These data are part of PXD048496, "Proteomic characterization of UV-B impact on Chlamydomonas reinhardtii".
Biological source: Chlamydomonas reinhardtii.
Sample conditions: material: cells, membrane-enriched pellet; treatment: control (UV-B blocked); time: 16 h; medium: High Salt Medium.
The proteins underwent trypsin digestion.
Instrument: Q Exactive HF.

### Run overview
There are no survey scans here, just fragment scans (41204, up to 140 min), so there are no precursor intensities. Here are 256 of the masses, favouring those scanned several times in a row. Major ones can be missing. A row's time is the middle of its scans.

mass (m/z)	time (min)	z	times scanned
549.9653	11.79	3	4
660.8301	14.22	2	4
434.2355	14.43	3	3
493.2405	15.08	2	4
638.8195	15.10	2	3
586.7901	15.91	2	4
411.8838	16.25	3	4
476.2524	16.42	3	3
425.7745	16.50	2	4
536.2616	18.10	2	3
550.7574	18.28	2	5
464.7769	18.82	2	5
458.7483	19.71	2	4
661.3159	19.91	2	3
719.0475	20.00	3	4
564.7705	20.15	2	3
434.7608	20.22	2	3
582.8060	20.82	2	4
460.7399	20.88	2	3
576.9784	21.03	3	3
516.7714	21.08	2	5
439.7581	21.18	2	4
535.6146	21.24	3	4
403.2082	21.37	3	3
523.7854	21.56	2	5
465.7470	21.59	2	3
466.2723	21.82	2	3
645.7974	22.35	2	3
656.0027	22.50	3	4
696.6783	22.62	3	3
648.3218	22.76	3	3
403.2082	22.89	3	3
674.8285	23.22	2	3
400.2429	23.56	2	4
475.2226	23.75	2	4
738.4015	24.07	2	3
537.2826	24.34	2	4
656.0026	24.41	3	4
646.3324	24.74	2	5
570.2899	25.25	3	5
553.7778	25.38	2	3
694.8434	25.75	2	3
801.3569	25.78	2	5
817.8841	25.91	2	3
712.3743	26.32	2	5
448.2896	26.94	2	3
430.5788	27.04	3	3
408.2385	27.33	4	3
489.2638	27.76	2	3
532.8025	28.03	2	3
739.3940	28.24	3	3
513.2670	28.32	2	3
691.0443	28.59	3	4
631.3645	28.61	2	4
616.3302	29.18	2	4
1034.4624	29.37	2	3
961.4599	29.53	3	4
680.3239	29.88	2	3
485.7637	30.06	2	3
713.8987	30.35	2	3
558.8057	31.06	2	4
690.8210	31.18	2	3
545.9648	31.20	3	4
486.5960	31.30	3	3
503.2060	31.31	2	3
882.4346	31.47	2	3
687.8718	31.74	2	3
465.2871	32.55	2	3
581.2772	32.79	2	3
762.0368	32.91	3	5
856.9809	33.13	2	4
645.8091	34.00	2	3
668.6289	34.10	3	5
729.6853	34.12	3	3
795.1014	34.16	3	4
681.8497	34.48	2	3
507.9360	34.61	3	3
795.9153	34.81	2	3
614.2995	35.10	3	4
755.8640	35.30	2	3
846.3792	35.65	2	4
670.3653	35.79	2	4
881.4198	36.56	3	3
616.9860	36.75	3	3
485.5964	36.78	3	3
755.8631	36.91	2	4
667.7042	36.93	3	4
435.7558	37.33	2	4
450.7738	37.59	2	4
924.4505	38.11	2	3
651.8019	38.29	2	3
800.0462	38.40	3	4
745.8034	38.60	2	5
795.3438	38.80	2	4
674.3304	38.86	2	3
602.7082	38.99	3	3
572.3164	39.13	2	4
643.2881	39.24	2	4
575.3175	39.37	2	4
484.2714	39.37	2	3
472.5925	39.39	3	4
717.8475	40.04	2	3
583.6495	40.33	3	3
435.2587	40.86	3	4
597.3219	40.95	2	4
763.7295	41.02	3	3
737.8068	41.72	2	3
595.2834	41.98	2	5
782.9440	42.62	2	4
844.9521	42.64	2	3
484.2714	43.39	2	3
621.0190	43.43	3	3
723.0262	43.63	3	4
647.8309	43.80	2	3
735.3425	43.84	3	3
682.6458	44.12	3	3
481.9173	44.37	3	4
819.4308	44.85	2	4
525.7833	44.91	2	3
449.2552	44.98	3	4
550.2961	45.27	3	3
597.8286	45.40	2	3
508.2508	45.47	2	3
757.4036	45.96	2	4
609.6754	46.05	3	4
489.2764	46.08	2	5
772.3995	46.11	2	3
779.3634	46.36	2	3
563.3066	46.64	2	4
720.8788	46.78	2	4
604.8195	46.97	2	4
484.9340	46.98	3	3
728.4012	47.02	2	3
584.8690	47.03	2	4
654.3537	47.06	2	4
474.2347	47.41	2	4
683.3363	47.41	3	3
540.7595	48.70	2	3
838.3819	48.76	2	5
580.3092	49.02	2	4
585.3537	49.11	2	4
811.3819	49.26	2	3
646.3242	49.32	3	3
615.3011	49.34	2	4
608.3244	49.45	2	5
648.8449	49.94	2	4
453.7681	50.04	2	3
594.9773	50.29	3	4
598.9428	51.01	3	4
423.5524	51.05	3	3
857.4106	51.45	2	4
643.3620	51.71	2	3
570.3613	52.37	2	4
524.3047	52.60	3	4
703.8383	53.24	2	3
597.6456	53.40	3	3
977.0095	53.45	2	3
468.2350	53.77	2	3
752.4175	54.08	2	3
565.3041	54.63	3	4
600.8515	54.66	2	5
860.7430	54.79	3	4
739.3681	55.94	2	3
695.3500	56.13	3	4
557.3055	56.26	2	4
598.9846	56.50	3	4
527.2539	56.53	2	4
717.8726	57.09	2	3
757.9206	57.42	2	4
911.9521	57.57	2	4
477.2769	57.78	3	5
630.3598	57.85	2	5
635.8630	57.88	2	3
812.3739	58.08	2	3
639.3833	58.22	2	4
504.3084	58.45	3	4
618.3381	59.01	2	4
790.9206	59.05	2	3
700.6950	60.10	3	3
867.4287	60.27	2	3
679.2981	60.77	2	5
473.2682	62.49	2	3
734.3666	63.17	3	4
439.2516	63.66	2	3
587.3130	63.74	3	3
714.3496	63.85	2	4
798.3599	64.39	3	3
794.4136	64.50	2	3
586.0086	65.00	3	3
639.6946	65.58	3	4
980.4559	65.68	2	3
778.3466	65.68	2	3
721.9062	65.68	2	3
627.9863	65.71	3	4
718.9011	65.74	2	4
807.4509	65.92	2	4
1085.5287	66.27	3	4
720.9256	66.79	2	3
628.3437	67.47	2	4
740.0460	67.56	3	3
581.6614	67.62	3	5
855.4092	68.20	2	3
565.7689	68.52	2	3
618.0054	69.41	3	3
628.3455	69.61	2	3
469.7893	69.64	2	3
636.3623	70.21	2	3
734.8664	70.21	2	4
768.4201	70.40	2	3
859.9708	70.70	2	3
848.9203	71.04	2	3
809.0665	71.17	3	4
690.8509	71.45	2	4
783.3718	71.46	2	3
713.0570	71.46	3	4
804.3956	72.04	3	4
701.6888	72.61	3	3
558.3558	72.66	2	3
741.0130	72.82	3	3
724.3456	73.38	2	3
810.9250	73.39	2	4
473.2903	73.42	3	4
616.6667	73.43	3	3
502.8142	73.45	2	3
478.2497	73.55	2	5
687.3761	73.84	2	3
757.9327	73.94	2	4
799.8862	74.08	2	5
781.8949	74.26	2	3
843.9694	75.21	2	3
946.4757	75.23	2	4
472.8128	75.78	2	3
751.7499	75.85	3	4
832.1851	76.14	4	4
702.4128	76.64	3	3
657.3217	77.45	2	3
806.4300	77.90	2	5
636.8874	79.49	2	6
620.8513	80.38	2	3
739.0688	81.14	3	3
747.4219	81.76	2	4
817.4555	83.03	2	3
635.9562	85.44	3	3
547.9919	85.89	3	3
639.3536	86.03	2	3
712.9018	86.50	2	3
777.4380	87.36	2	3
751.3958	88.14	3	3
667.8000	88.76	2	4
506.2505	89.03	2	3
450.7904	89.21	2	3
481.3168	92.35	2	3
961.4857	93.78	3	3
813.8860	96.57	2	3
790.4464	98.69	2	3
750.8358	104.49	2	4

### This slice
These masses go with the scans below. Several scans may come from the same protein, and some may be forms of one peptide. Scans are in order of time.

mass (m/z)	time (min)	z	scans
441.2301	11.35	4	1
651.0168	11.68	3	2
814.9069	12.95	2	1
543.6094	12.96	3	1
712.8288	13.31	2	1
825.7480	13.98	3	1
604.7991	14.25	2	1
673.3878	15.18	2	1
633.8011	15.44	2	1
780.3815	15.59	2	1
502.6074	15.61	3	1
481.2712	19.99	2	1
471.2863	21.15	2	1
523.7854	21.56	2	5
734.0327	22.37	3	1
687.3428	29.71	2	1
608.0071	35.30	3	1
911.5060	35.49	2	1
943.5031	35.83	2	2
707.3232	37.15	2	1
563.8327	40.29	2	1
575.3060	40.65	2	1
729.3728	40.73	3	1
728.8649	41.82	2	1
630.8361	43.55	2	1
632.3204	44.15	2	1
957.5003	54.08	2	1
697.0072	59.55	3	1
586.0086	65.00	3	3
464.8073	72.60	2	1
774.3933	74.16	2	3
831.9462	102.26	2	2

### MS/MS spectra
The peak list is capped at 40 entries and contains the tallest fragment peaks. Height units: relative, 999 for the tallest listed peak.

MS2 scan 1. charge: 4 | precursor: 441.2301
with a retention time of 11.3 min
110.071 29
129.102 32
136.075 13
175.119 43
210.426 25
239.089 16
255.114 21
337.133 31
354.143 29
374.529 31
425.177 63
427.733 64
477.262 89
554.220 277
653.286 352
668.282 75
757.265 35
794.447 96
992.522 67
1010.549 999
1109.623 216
Possible identities: {"DHTAEVVGVTTHPSRR": 0.99}
Source protein: Pre-mRNA-processing factor 19 (CHLRE_02g073650v5, A8I9S6)
Ions assigned:
y9 1010.549
b6 653.286
b5 554.220
y10 1109.623
y8++ 477.262
y9-H2O 992.522
y7++ 427.733
b4 425.177
y1 175.119
b3 354.143
immonium H 110.071

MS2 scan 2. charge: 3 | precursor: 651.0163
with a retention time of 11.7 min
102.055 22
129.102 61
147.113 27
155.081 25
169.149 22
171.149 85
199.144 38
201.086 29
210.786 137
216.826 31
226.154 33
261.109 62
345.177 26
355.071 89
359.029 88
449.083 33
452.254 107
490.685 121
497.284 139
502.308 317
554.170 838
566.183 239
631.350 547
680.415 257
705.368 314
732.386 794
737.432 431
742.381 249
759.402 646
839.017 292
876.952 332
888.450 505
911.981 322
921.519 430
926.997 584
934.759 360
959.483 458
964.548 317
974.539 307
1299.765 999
Possible identities: {"VVERPVGPSAAEQEAQRK": 0.99}
Source protein: Uncharacterized protein (CHLRE_06g278255v5, A0A2K3DPC8)
Ions assigned:
y6 759.402
y5 631.350
y7 888.450
y8 959.483
b7 737.432
b9 921.519
y16++ 876.952
y4 502.308
b10-H2O 974.539
b6 680.415
y6-NH3 742.381
b9-H2O++ 452.254
a2 171.149
y1-H2O 129.102
b2 199.144
internal AE 201.086
y1 147.113
internal GP 155.081
immonium E 102.055

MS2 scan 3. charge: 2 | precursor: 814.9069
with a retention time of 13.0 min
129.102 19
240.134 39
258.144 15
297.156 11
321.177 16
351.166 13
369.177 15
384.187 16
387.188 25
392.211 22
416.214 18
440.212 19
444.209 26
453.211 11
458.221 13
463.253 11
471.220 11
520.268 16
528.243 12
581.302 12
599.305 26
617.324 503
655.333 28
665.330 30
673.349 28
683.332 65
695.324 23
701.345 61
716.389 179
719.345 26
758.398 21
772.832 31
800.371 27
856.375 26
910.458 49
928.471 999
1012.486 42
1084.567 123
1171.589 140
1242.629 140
Possible identities: {"EKEASGVPDVPGAASSK": 0.99}
Source protein: Rhodanese domain-containing protein (CHLRE_12g497300v5, A8JGM1)
Ions assigned:
y10 928.471
y7 617.324
y8 716.389
y13 1171.589
y14 1242.629
y12 1084.567
b7-H2O 683.332
b7 701.345
y10-H2O 910.458
b10 1012.486
b2-H2O 240.134
a7 673.349
y7-H2O 599.305
b3 387.188
y4 392.211
b4-H2O 440.212
y1-H2O 129.102
y9++ 416.214
y6 520.268
y3 321.177
internal PGAAS 384.187
b2 258.144
b3-H2O 369.177
b4 458.221
internal PGAA 297.156
internal PGAASS 471.220
y5 463.253

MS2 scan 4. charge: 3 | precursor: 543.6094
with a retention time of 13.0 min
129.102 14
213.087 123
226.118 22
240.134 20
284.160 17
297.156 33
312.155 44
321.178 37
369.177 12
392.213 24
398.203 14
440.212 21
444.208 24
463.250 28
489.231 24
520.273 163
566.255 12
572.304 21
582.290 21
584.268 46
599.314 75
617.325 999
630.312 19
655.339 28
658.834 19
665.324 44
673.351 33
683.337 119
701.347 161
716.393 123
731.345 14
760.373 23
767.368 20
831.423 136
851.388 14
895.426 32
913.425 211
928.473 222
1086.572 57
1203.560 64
Same neutral mass as scan 3, at another charge and at about the same time. Shared peaks include that scan's b7, y3, y4, y5, y6, y7, y8 and y10.
Possible identities: {"EKEASGVPDVPGAASSK": 0.99}
Source protein: Rhodanese domain-containing protein (CHLRE_12g497300v5, A8JGM1)
Ions assigned:
y7 617.325
y10 928.473
b9 913.425
y6 520.273
b7 701.347
y9 831.423
internal PD 213.087
y8 716.393
b7-H2O 683.337
y7-H2O 599.314
b6-H2O 584.268
internal VPD 312.155
y3 321.178
a7 673.351
internal PGAA 297.156
y5 463.250
y4 392.213
internal PGA 226.118
b4-H2O 440.212
b2-H2O 240.134
y1-H2O 129.102
b3-H2O 369.177

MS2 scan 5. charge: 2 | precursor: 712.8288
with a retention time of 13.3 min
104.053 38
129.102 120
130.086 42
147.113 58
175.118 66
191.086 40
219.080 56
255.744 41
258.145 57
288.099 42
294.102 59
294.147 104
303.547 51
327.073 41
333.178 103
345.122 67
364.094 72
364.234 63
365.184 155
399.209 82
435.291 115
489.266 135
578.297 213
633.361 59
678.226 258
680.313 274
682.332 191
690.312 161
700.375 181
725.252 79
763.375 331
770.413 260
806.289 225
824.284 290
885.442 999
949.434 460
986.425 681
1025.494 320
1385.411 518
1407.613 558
Possible identities: {"MSSGIDAANNVAM(+15.99)K": 0.99}
Source protein: Coatomer subunit gamma (CHLRE_06g310750v5, A0A2K3DRN1)
Ions assigned:
y9-CH4SO 885.442
y9 949.434
y7 763.375
y8-CH4SO 770.413
y5 578.297
y3 365.184
y1-H2O 129.102
y2 294.147
b4-H2O 345.122
y1 147.113
internal SGI 258.145
b2 219.080
b3-H2O 288.099
y1-NH3 130.086
a2 191.086
immonium M 104.053

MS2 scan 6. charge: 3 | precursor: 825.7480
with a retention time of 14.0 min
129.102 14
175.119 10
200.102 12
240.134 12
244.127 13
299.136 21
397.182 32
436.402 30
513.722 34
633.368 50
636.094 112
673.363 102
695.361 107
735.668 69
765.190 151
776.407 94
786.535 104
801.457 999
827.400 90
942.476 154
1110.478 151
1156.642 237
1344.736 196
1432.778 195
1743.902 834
Possible identities: {"AAGSGALGM(+15.99)PGASSTSGGGALPAASATRK": 0.60}
Source protein: Coatomer subunit gamma (CHLRE_06g310750v5, A0A2K3DRN1), if the peptide is right
Ions assigned:
y8 801.457
y20 1743.902
y13 1156.642
y15 1344.736
y6 633.368
b6-H2O 397.182
y1-H2O 129.102
b3 200.102
internal PAA 240.134

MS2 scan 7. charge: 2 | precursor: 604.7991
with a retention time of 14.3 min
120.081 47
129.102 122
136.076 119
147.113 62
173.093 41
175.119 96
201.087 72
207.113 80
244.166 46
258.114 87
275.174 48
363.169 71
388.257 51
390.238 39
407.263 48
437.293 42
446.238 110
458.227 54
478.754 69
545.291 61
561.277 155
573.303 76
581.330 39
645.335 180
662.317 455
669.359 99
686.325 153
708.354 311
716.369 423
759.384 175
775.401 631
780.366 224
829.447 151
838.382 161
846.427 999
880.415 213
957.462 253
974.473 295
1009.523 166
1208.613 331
Possible identities: {"AYQALTDEAAR": 0.99}
Source protein: J domain-containing protein (CHLRE_16g657850v5, A0A2K3CTB2)
Ions assigned:
y8 846.427
y7 775.401
y6 662.317
y9 974.473
y9-NH3 957.462
immonium Y 136.076
y4 446.238
y1 175.119
a2 207.113
internal EA 201.087
b3 363.169
internal EA-CO 173.093

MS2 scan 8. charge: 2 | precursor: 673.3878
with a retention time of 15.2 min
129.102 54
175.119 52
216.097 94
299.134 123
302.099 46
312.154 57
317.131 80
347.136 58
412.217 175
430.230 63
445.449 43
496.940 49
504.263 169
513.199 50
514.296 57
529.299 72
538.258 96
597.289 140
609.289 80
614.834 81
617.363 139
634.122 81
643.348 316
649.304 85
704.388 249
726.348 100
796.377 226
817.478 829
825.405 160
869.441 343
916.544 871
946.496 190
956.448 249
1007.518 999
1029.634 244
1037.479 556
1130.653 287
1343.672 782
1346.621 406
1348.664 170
Possible identities: {"NTTLVISGADKVK": 0.99}
Source protein: Large ribosomal subunit protein uL6 alpha-beta domain-containing protein (CHLRE_09g415950v5, A8J503)
Ions assigned:
y9 916.544
y8 817.478
y7 704.388
y10 1029.634
b4-H2O 412.217
y6 617.363
b3-H2O 299.134
b2 216.097
b5 529.299
b4 430.230
y1-H2O 129.102

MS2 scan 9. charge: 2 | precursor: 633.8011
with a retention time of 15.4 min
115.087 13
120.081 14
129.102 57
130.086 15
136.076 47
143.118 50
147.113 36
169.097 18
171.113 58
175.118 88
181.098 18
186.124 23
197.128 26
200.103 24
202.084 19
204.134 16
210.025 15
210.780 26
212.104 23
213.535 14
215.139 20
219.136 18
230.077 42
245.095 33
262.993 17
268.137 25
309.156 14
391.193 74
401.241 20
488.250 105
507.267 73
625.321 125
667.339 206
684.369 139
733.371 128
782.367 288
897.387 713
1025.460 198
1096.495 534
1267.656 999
Possible identities: {"AVAQDDYLSER": 0.99}
Source protein: Uncharacterized protein (CHLRE_13g584250v5, A8HU99)
Ions assigned:
y7 897.387
y9 1096.495
y6 782.367
y5 667.339
y8 1025.460
y1 175.118
y3 391.193
b2 171.113
a2 143.118
immonium Y 136.076
internal AQ 200.103

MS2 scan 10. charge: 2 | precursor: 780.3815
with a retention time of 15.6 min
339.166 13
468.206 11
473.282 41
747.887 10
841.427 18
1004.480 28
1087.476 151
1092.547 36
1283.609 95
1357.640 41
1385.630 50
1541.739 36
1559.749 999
Possible identities: {"(-17.03)-QVQEAYNRDVGAAR": 0.90}
Source protein: Uncharacterized protein (CHLRE_06g278255v5, A0A2K3DPC8)
Ions assigned:
p 1559.749
b9 1087.476
b13 1385.630
y5 473.282
a13 1357.640
y10 1092.547
y9-NH3 1004.480
y8-NH3 841.427
b3 339.166
b4 468.206

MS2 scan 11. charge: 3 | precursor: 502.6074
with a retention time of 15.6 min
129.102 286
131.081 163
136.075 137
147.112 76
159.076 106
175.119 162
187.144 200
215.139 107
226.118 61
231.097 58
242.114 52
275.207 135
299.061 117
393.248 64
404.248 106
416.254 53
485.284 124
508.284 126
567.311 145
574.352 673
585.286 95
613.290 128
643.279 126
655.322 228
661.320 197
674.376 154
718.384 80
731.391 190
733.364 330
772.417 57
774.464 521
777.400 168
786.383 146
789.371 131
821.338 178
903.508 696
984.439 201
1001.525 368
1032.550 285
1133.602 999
Possible identities: {"SATLTEESLAVEKK": 0.99}
Source protein: Uncharacterized protein (CHLRE_06g278255v5, A0A2K3DPC8)
Ions assigned:
y10 1133.602
y8 903.508
y5 574.352
y7 774.464
y1-H2O 129.102
y9 1032.550
internal TL-CO 187.144
a2 131.081
y12++ 674.376
y10++ 567.311
y2 275.207
internal TL 215.139
y3 404.248
b2 159.076
b6-H2O 585.286
y1 147.112
internal TE 231.097
b3-H2O 242.114

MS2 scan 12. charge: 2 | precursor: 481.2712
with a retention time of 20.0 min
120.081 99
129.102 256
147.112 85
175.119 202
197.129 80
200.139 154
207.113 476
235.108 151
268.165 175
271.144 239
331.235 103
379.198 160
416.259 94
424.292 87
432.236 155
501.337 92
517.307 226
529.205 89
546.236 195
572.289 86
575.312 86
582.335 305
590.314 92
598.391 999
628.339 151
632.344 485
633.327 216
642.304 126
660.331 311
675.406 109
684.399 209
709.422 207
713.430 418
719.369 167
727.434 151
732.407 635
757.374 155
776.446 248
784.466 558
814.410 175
Possible identities: {"AYEPGLLAK": 0.99}
Source protein: Mg-protoporphyrin IX chelatase (CHLRE_12g510800v5, A8IKQ6)
Ions assigned:
y6 598.391
a2 207.113
y1-H2O 129.102
y7-H2O 709.422
internal PGL 268.165
y2-H2O 200.139
b2 235.108
y7 727.434
y3 331.235
y5 501.337
y1 147.112

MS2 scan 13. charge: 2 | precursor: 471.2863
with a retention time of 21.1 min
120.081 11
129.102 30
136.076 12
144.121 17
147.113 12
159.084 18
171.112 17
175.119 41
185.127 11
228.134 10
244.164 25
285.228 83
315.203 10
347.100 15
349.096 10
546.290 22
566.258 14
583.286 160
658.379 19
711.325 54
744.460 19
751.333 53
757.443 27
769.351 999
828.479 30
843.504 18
Possible identities: {"LAVETLAPK": 0.90}
Source protein: Putative rRNA methyltransferase (CHLRE_12g529500v5, A0A2K3D4Q6)
Ions assigned:
y8 828.479
y1-H2O 129.102
y7 757.443
y2 244.164
y6 658.379
y1 147.113
b2 185.127
y3 315.203

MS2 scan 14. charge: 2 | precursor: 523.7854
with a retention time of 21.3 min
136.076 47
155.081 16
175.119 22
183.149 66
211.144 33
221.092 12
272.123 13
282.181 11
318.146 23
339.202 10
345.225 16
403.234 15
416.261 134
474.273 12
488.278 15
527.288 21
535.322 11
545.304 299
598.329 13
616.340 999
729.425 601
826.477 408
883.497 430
Possible identities: {"YGPLAEAVAR": 0.99}
Source protein: Rhodanese domain-containing protein (CHLRE_12g497300v5, A8JGM1)
Ions assigned:
y6 616.340
y7 729.425
y9 883.497
y8 826.477
y5 545.304
y4 416.261
internal PL-CO 183.149
immonium Y 136.076
internal PL 211.144
b3 318.146
y1 175.119
y5-H2O 527.288
y3 345.225
internal GP 155.081
y6-H2O 598.329
internal AEA 272.123
b2 221.092
internal PLA 282.181
internal GPLA 339.202

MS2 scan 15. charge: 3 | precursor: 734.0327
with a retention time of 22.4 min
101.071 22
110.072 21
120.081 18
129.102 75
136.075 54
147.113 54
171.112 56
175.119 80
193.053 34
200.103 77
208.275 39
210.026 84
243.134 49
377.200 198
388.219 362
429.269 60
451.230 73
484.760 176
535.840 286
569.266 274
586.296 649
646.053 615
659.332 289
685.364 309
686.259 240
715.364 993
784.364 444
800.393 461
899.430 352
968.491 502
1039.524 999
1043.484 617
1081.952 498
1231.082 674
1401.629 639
Possible identities: {"AQFVHSGGLAAVQQM(+15.99)AEAPGSK": 0.90}
Source protein: Sperm-associated antigen 6 (CHLRE_09g394251v5, A0A2K3DEG1)
Ions assigned:
b11 1039.524
b10 968.491
y17-H2O++ 800.393
b8 784.364
y4 388.219
y7 659.332
b10++ 484.760
b2 200.103
y1-H2O 129.102
y1 147.113
immonium Q 101.071
immonium H 110.072
immonium F 120.081

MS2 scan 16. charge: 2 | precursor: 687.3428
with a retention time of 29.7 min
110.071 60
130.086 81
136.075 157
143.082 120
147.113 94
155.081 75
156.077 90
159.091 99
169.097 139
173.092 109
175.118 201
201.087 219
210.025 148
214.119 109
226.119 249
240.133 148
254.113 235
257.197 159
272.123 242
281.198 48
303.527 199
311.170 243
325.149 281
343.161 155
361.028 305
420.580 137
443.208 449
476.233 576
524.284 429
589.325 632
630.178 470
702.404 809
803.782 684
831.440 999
Possible identities: {"EAAAAEELIEAEK": 0.99}
Source protein: Uncharacterized protein (CHLRE_06g278255v5, A0A2K3DPC8)
Ions assigned:
y7 831.440
y6 702.404
y5 589.325
y4 476.233
b4-H2O 325.149
b3 272.123
b3-H2O 254.113
b2 201.087
b4 343.161
internal AA 143.082
a2 173.092
internal AAA 214.119
y1 147.113
y1-NH3 130.086

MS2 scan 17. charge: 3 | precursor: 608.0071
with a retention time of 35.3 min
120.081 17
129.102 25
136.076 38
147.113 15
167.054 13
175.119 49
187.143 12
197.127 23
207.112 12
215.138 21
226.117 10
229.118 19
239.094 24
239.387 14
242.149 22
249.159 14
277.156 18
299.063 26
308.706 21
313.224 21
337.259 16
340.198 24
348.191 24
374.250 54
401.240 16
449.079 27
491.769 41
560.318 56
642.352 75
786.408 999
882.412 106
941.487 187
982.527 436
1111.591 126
Possible identities: {"LTLQGVVEPVPEADKAR": 0.90}
Source protein: DUF2470 domain-containing protein (CHLRE_02g098250v5, A8I247)
Ions assigned:
y7 786.408
y9 982.527
y5 560.318
y3 374.250
y1 175.119
y9++ 491.769
b2-H2O 197.127
internal LQ 242.149
b2 215.138
internal VE 229.118
a2 187.143

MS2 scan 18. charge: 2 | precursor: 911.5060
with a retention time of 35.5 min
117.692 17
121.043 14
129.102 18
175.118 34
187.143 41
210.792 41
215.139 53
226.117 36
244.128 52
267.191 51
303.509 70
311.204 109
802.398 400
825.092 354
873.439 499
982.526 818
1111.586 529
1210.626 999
The same neutral mass as scan 17, in a different charge state and at about the same time. The peaks in common include that scan's b2, y1 and y9.
Possible identities: {"LTLQGVVEPVPEADKAR": 0.90}
Source protein: DUF2470 domain-containing protein (CHLRE_02g098250v5, A8I247)
Ions assigned:
y11 1210.626
y9 982.526
y10 1111.586
b2 215.139
internal DK 244.128
a2 187.143
y1 175.118

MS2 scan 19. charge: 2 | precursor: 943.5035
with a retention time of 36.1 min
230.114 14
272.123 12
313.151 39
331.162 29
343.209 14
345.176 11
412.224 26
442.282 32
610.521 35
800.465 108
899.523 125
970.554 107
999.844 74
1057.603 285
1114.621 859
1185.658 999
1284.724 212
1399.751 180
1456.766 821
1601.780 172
Possible identities: {"TAGTVGDVAGSAVSVATPVAR": 0.99}
Source protein: Rhodanese domain-containing protein (CHLRE_12g497300v5, A8JGM1)
Ions assigned:
y13 1185.658
y12 1114.621
y16 1456.766
y11 1057.603
y14 1284.724
y15 1399.751
y9 899.523
y8 800.465
y10 970.554
b4-H2O 313.151
y4 442.282
b4 331.162
b5-H2O 412.224
b3 230.114
internal VGD 272.123
internal SAVS 345.176

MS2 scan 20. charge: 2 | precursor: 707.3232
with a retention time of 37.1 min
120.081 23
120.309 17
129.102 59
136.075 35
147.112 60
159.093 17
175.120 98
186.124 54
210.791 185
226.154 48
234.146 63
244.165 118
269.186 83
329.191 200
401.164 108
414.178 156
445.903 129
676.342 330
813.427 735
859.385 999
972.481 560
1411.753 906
Possible identities: {"(-17.03)-QSGWLGSEGEAPGR": 0.90}
Source protein: CRM domain-containing protein (CHLRE_14g630301v5, A0A2K3CYN2)
Ions assigned:
y9 859.385
y10 972.481
y3 329.191
y1 175.120
immonium W 159.093

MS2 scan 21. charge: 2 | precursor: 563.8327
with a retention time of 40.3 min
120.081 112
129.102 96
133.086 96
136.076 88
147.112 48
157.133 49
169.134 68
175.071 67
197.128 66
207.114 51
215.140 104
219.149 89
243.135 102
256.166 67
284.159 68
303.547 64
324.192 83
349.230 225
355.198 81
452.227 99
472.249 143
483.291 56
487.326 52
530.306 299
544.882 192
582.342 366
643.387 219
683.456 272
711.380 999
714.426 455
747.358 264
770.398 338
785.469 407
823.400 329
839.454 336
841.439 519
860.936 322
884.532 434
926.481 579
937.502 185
Possible identities: {"ELVAALAQVGR": 0.95}
Source protein: CRM domain-containing protein (CHLRE_14g630301v5, A0A2K3CYN2)
Ions assigned:
y7 714.426
y9 884.532
y8 785.469
y5 530.306
y6 643.387
a2 215.140
b2 243.135
b3-H2O 324.192
internal AAL 256.166

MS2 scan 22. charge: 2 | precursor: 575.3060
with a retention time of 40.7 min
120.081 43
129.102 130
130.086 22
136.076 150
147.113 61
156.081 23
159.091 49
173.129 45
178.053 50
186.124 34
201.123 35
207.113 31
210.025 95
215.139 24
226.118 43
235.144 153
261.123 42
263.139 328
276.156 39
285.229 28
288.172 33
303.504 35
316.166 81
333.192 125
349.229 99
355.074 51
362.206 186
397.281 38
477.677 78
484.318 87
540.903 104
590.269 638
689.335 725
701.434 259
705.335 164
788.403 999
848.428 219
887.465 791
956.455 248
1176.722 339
Possible identities: {"VYVVVGGFD(-18.01)GR": 0.35}
Source protein: Rhodanese domain-containing protein (CHLRE_12g497300v5, A8JGM1), if the peptide is right
Ions assigned:
y8 788.403
y9 887.465
y7 689.335
y6 590.269
b2 263.139
b3 362.206
a2 235.144
immonium Y 136.076
immonium F 120.081

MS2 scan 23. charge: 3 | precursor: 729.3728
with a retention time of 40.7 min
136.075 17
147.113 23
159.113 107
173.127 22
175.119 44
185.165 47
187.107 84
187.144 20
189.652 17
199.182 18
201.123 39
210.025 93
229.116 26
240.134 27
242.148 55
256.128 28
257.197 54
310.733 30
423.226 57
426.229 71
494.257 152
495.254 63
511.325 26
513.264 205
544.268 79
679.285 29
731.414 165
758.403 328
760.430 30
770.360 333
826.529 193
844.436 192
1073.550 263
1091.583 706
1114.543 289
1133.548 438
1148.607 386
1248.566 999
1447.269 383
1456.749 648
Possible identities: no peptide assigned

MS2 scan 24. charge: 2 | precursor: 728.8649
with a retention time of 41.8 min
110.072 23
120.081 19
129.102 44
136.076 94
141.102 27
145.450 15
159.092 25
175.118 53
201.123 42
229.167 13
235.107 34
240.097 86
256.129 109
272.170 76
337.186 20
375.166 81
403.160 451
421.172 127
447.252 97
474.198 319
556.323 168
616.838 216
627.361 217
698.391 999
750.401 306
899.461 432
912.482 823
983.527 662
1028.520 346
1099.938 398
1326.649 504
Possible identities: {"(-17.03)-QQYAADVAAAAAAPR": 0.99}
Source protein: Pre-mRNA-processing factor 19 (CHLRE_02g073650v5, A8I9S6)
Ions assigned:
y8 698.391
y10 912.482
y11 983.527
b3 403.160
b4 474.198
y7 627.361
y6 556.323
internal YAAD 421.172
immonium Y 136.076
b2 240.097
a3 375.166
y2 272.170
y1 175.118
internal YA 235.107

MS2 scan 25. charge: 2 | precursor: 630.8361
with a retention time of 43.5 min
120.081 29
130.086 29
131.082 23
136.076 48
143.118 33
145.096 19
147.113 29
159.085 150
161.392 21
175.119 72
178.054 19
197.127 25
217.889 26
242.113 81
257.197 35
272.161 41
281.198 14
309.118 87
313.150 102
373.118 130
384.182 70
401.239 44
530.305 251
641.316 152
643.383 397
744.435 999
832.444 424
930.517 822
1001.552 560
Possible identities: {"SATAWTLGQIGR": 0.99}
Source protein: Sperm-associated antigen 6 (CHLRE_09g394251v5, A0A2K3DEG1)
Ions assigned:
y7 744.435
y8 930.517
y9 1001.552
y6 643.383
y5 530.305
b4-H2O 313.150
b3-H2O 242.113
y1 175.119
internal TLG 272.161
a2 131.082

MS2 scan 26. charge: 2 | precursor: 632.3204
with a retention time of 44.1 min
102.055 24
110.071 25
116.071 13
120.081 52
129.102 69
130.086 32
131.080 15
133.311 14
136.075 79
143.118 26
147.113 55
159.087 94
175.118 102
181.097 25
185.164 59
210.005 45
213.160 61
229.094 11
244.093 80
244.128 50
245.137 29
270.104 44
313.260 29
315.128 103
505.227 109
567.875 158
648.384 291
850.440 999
Possible identities: {"GGEAVSDLAAFAR": 0.90}
Source protein: NADP-dependent oxidoreductase domain-containing protein (CHLRE_02g095127v5, A0A2K3E1T8)
Ions assigned:
y8 850.440
y6 648.384
b4 315.128
y1 175.118
b3 244.093
immonium F 120.081
immonium E 102.055

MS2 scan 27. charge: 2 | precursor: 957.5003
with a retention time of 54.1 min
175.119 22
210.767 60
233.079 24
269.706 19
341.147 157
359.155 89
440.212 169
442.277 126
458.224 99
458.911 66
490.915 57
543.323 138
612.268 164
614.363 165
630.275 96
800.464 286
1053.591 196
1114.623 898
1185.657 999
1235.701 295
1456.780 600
Relative to scan 19, the neutral mass is about 27.99 Da heavier. The peaks in common include scan 19's y4, y8, y12, y13 and y16. Shifted by that mass: that scan's b4 to 359.155.
Possible identities: {"(+27.99)-TAGTVGDVAGSAVSVATPVAR": 0.80}
Source protein: Rhodanese domain-containing protein (CHLRE_12g497300v5, A8JGM1), if the peptide is right
Ions assigned:
y13 1185.657
y12 1114.623
y16 1456.780
y8 800.464
b5-H2O 440.212
y6 614.363
b7-H2O 612.268
b4-H2O 341.147
y5 543.323
y4 442.277
b5 458.224
b7 630.275
b4 359.155
y1 175.119

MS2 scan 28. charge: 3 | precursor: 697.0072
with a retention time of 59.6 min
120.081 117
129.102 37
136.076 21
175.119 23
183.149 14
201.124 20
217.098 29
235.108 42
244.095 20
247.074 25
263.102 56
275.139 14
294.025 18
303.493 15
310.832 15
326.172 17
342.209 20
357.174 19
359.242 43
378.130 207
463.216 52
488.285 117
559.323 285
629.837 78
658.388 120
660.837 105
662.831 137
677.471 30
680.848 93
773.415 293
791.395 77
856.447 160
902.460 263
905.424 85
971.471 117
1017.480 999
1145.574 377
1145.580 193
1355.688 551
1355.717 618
Possible identities: {"FDDLQDPLKDEDVAEALR": 0.99}
Source protein: Cytochrome b-c1 complex subunit 7 (CHLRE_06g262700v5, A8HX89)
Ions assigned:
y9 1017.480
y12 1355.717
y7 773.415
y5 559.323
y8 902.460
b3 378.130
y10 1145.580
y15++ 856.447
y6 658.388
y4 488.285
y17++ 971.471
immonium F 120.081
y11++ 629.837
y14-NH3++ 791.395
b2 263.102
y3 359.242
a2 235.108
y1 175.119
internal QD 244.095
y3-NH3 342.209
internal DLQ 357.174
internal DPL 326.172

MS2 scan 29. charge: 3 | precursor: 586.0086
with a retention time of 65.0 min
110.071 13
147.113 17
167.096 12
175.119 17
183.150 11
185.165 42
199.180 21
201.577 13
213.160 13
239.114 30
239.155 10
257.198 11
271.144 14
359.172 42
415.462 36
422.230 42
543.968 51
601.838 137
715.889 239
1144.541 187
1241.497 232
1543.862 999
Possible identities: {"VILLDRYGPLAEAVAR": 0.90}
Source protein: Rhodanese domain-containing protein (CHLRE_12g497300v5, A8JGM1)
Ions assigned:
y14 1543.862
y13++ 715.889
y11++ 601.838
a2 185.165
y1 175.119
b2 213.160

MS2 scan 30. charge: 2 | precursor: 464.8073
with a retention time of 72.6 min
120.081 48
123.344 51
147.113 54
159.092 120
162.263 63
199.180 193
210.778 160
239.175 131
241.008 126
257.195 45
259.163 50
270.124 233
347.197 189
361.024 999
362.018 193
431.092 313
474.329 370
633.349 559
Possible identities: {"LLLDLLTK": 0.45}
Source protein: COP-II coat subunit (CHLRE_01g035850v5, A0A2K3E722), if the peptide is right
Ions assigned:
y4 474.329
a2 199.180
y1 147.113

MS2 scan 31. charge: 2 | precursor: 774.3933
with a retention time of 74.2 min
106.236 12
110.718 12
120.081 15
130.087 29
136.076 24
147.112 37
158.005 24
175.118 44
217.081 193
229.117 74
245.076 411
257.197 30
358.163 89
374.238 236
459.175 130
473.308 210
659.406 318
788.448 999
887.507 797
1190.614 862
Possible identities: {"DELDSTVESVVGAVK": 0.99}
Source protein: Rhodanese domain-containing protein (CHLRE_12g497300v5, A8JGM1)
Ions assigned:
y8 788.448
y12 1190.614
y9 887.507
b2 245.076
y7 659.406
y4 374.238
y5 473.308
a2 217.081
b3 358.163
internal LD 229.117
y1 147.112
y1-NH3 130.087

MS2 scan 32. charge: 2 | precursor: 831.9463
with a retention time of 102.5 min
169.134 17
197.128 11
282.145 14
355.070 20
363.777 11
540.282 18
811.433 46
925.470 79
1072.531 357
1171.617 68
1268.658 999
Possible identities: {"(-17.03)-QVALPVFNSLATTYR": 0.99}
Source protein: Cytochrome b-c1 complex subunit 7 (CHLRE_06g262700v5, A8HX89)
Ions assigned:
y11 1268.658
y9 1072.531
y8 925.470
y10 1171.617
y7 811.433
y4 540.282
internal PV-CO 169.134
b3 282.145
internal PV 197.128

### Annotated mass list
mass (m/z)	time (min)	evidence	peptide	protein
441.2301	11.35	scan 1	DHTAEVVGVTTHPSRR	Pre-mRNA-processing factor 19 (A8I9S6)
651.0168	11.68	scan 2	VVERPVGPSAAEQEAQRK	Uncharacterized protein (A0A2K3DPC8)
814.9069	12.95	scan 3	EKEASGVPDVPGAASSK	Rhodanese domain-containing protein (A8JGM1)
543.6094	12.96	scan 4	EKEASGVPDVPGAASSK	Rhodanese domain-containing protein (A8JGM1)
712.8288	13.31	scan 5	MSSGIDAANNVAM(+15.99)K	Coatomer subunit gamma (A0A2K3DRN1)
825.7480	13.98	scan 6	AAGSGALGM(+15.99)PGASSTSGGGALPAASATRK (uncertain)	Coatomer subunit gamma (A0A2K3DRN1), if the peptide is right
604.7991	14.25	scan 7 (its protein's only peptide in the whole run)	AYQALTDEAAR	J domain-containing protein (A0A2K3CTB2) (rests on one peptide)
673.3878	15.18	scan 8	NTTLVISGADKVK	Large ribosomal subunit protein uL6 alpha-beta domain-containing protein (A8J503)
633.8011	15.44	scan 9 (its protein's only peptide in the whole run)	AVAQDDYLSER	Uncharacterized protein (A8HU99) (rests on one peptide)
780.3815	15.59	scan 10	(-17.03)-QVQEAYNRDVGAAR	Uncharacterized protein (A0A2K3DPC8)
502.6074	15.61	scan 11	SATLTEESLAVEKK	Uncharacterized protein (A0A2K3DPC8)
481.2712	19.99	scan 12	AYEPGLLAK	Mg-protoporphyrin IX chelatase (A8IKQ6)
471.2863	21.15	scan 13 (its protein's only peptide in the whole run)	LAVETLAPK	Putative rRNA methyltransferase (A0A2K3D4Q6) (rests on one peptide)
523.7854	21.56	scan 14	YGPLAEAVAR	Rhodanese domain-containing protein (A8JGM1)
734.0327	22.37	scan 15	AQFVHSGGLAAVQQM(+15.99)AEAPGSK	Sperm-associated antigen 6 (A0A2K3DEG1)
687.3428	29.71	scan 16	EAAAAEELIEAEK	Uncharacterized protein (A0A2K3DPC8)
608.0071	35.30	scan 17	LTLQGVVEPVPEADKAR	DUF2470 domain-containing protein (A8I247)
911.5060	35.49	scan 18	LTLQGVVEPVPEADKAR	DUF2470 domain-containing protein (A8I247)
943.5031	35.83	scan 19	TAGTVGDVAGSAVSVATPVAR	Rhodanese domain-containing protein (A8JGM1)
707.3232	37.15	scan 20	(-17.03)-QSGWLGSEGEAPGR	CRM domain-containing protein (A0A2K3CYN2)
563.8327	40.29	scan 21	ELVAALAQVGR	CRM domain-containing protein (A0A2K3CYN2)
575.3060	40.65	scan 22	VYVVVGGFD(-18.01)GR (only a guess)	Rhodanese domain-containing protein (A8JGM1), if the peptide is right
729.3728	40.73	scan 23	not assigned	-
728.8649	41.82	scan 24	(-17.03)-QQYAADVAAAAAAPR	Pre-mRNA-processing factor 19 (A8I9S6)
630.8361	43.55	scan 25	SATAWTLGQIGR	Sperm-associated antigen 6 (A0A2K3DEG1)
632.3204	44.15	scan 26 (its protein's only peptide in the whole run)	GGEAVSDLAAFAR	NADP-dependent oxidoreductase domain-containing protein (A0A2K3E1T8) (rests on one peptide)
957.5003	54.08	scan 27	(+27.99)-TAGTVGDVAGSAVSVATPVAR (uncertain)	Rhodanese domain-containing protein (A8JGM1), if the peptide is right
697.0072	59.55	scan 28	FDDLQDPLKDEDVAEALR	Cytochrome b-c1 complex subunit 7 (A8HX89)
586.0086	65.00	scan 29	VILLDRYGPLAEAVAR	Rhodanese domain-containing protein (A8JGM1)
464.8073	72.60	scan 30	LLLDLLTK (only a guess)	COP-II coat subunit (A0A2K3E722), if the peptide is right
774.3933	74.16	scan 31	DELDSTVESVVGAVK	Rhodanese domain-containing protein (A8JGM1)
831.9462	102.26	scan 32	(-17.03)-QVALPVFNSLATTYR	Cytochrome b-c1 complex subunit 7 (A8HX89)

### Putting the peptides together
- Scans 1 and 24: 2 peptides of Pre-mRNA-processing factor 19 (CHLRE_02g073650v5, A8I9S6). These scans cover residues 134-148 and 299-314 of its 503 residues.
- Scans 2, 10, 11 and 16: 4 peptides of Uncharacterized protein (CHLRE_06g278255v5, A0A2K3DPC8). These scans cover residues 192-209, 354-367, 375-387 and 739-752 of its 1033 residues.
- Scans 3, 4, 14, 19, 29 and 31: 5 peptides of Rhodanese domain-containing protein (CHLRE_12g497300v5, A8JGM1). These scans cover residues 55-69, 154-174, 241-257 and 302-317 of its 378 residues. Scans 22 and 27 may belong here too.
- Scans 15 and 25: 2 peptides of Sperm-associated antigen 6 (CHLRE_09g394251v5, A0A2K3DEG1). These scans cover residues 354-365 and 449-470 of its 512 residues.
- Scans 20 and 21: 2 peptides of CRM domain-containing protein (CHLRE_14g630301v5, A0A2K3CYN2). These scans cover residues 709-722 and 1010-1020 of its 1100 residues.
- Scans 28 and 32: 2 peptides of Cytochrome b-c1 complex subunit 7 (CHLRE_06g262700v5, A8HX89). These scans cover residues 7-21 and 35-52 of its 123 residues.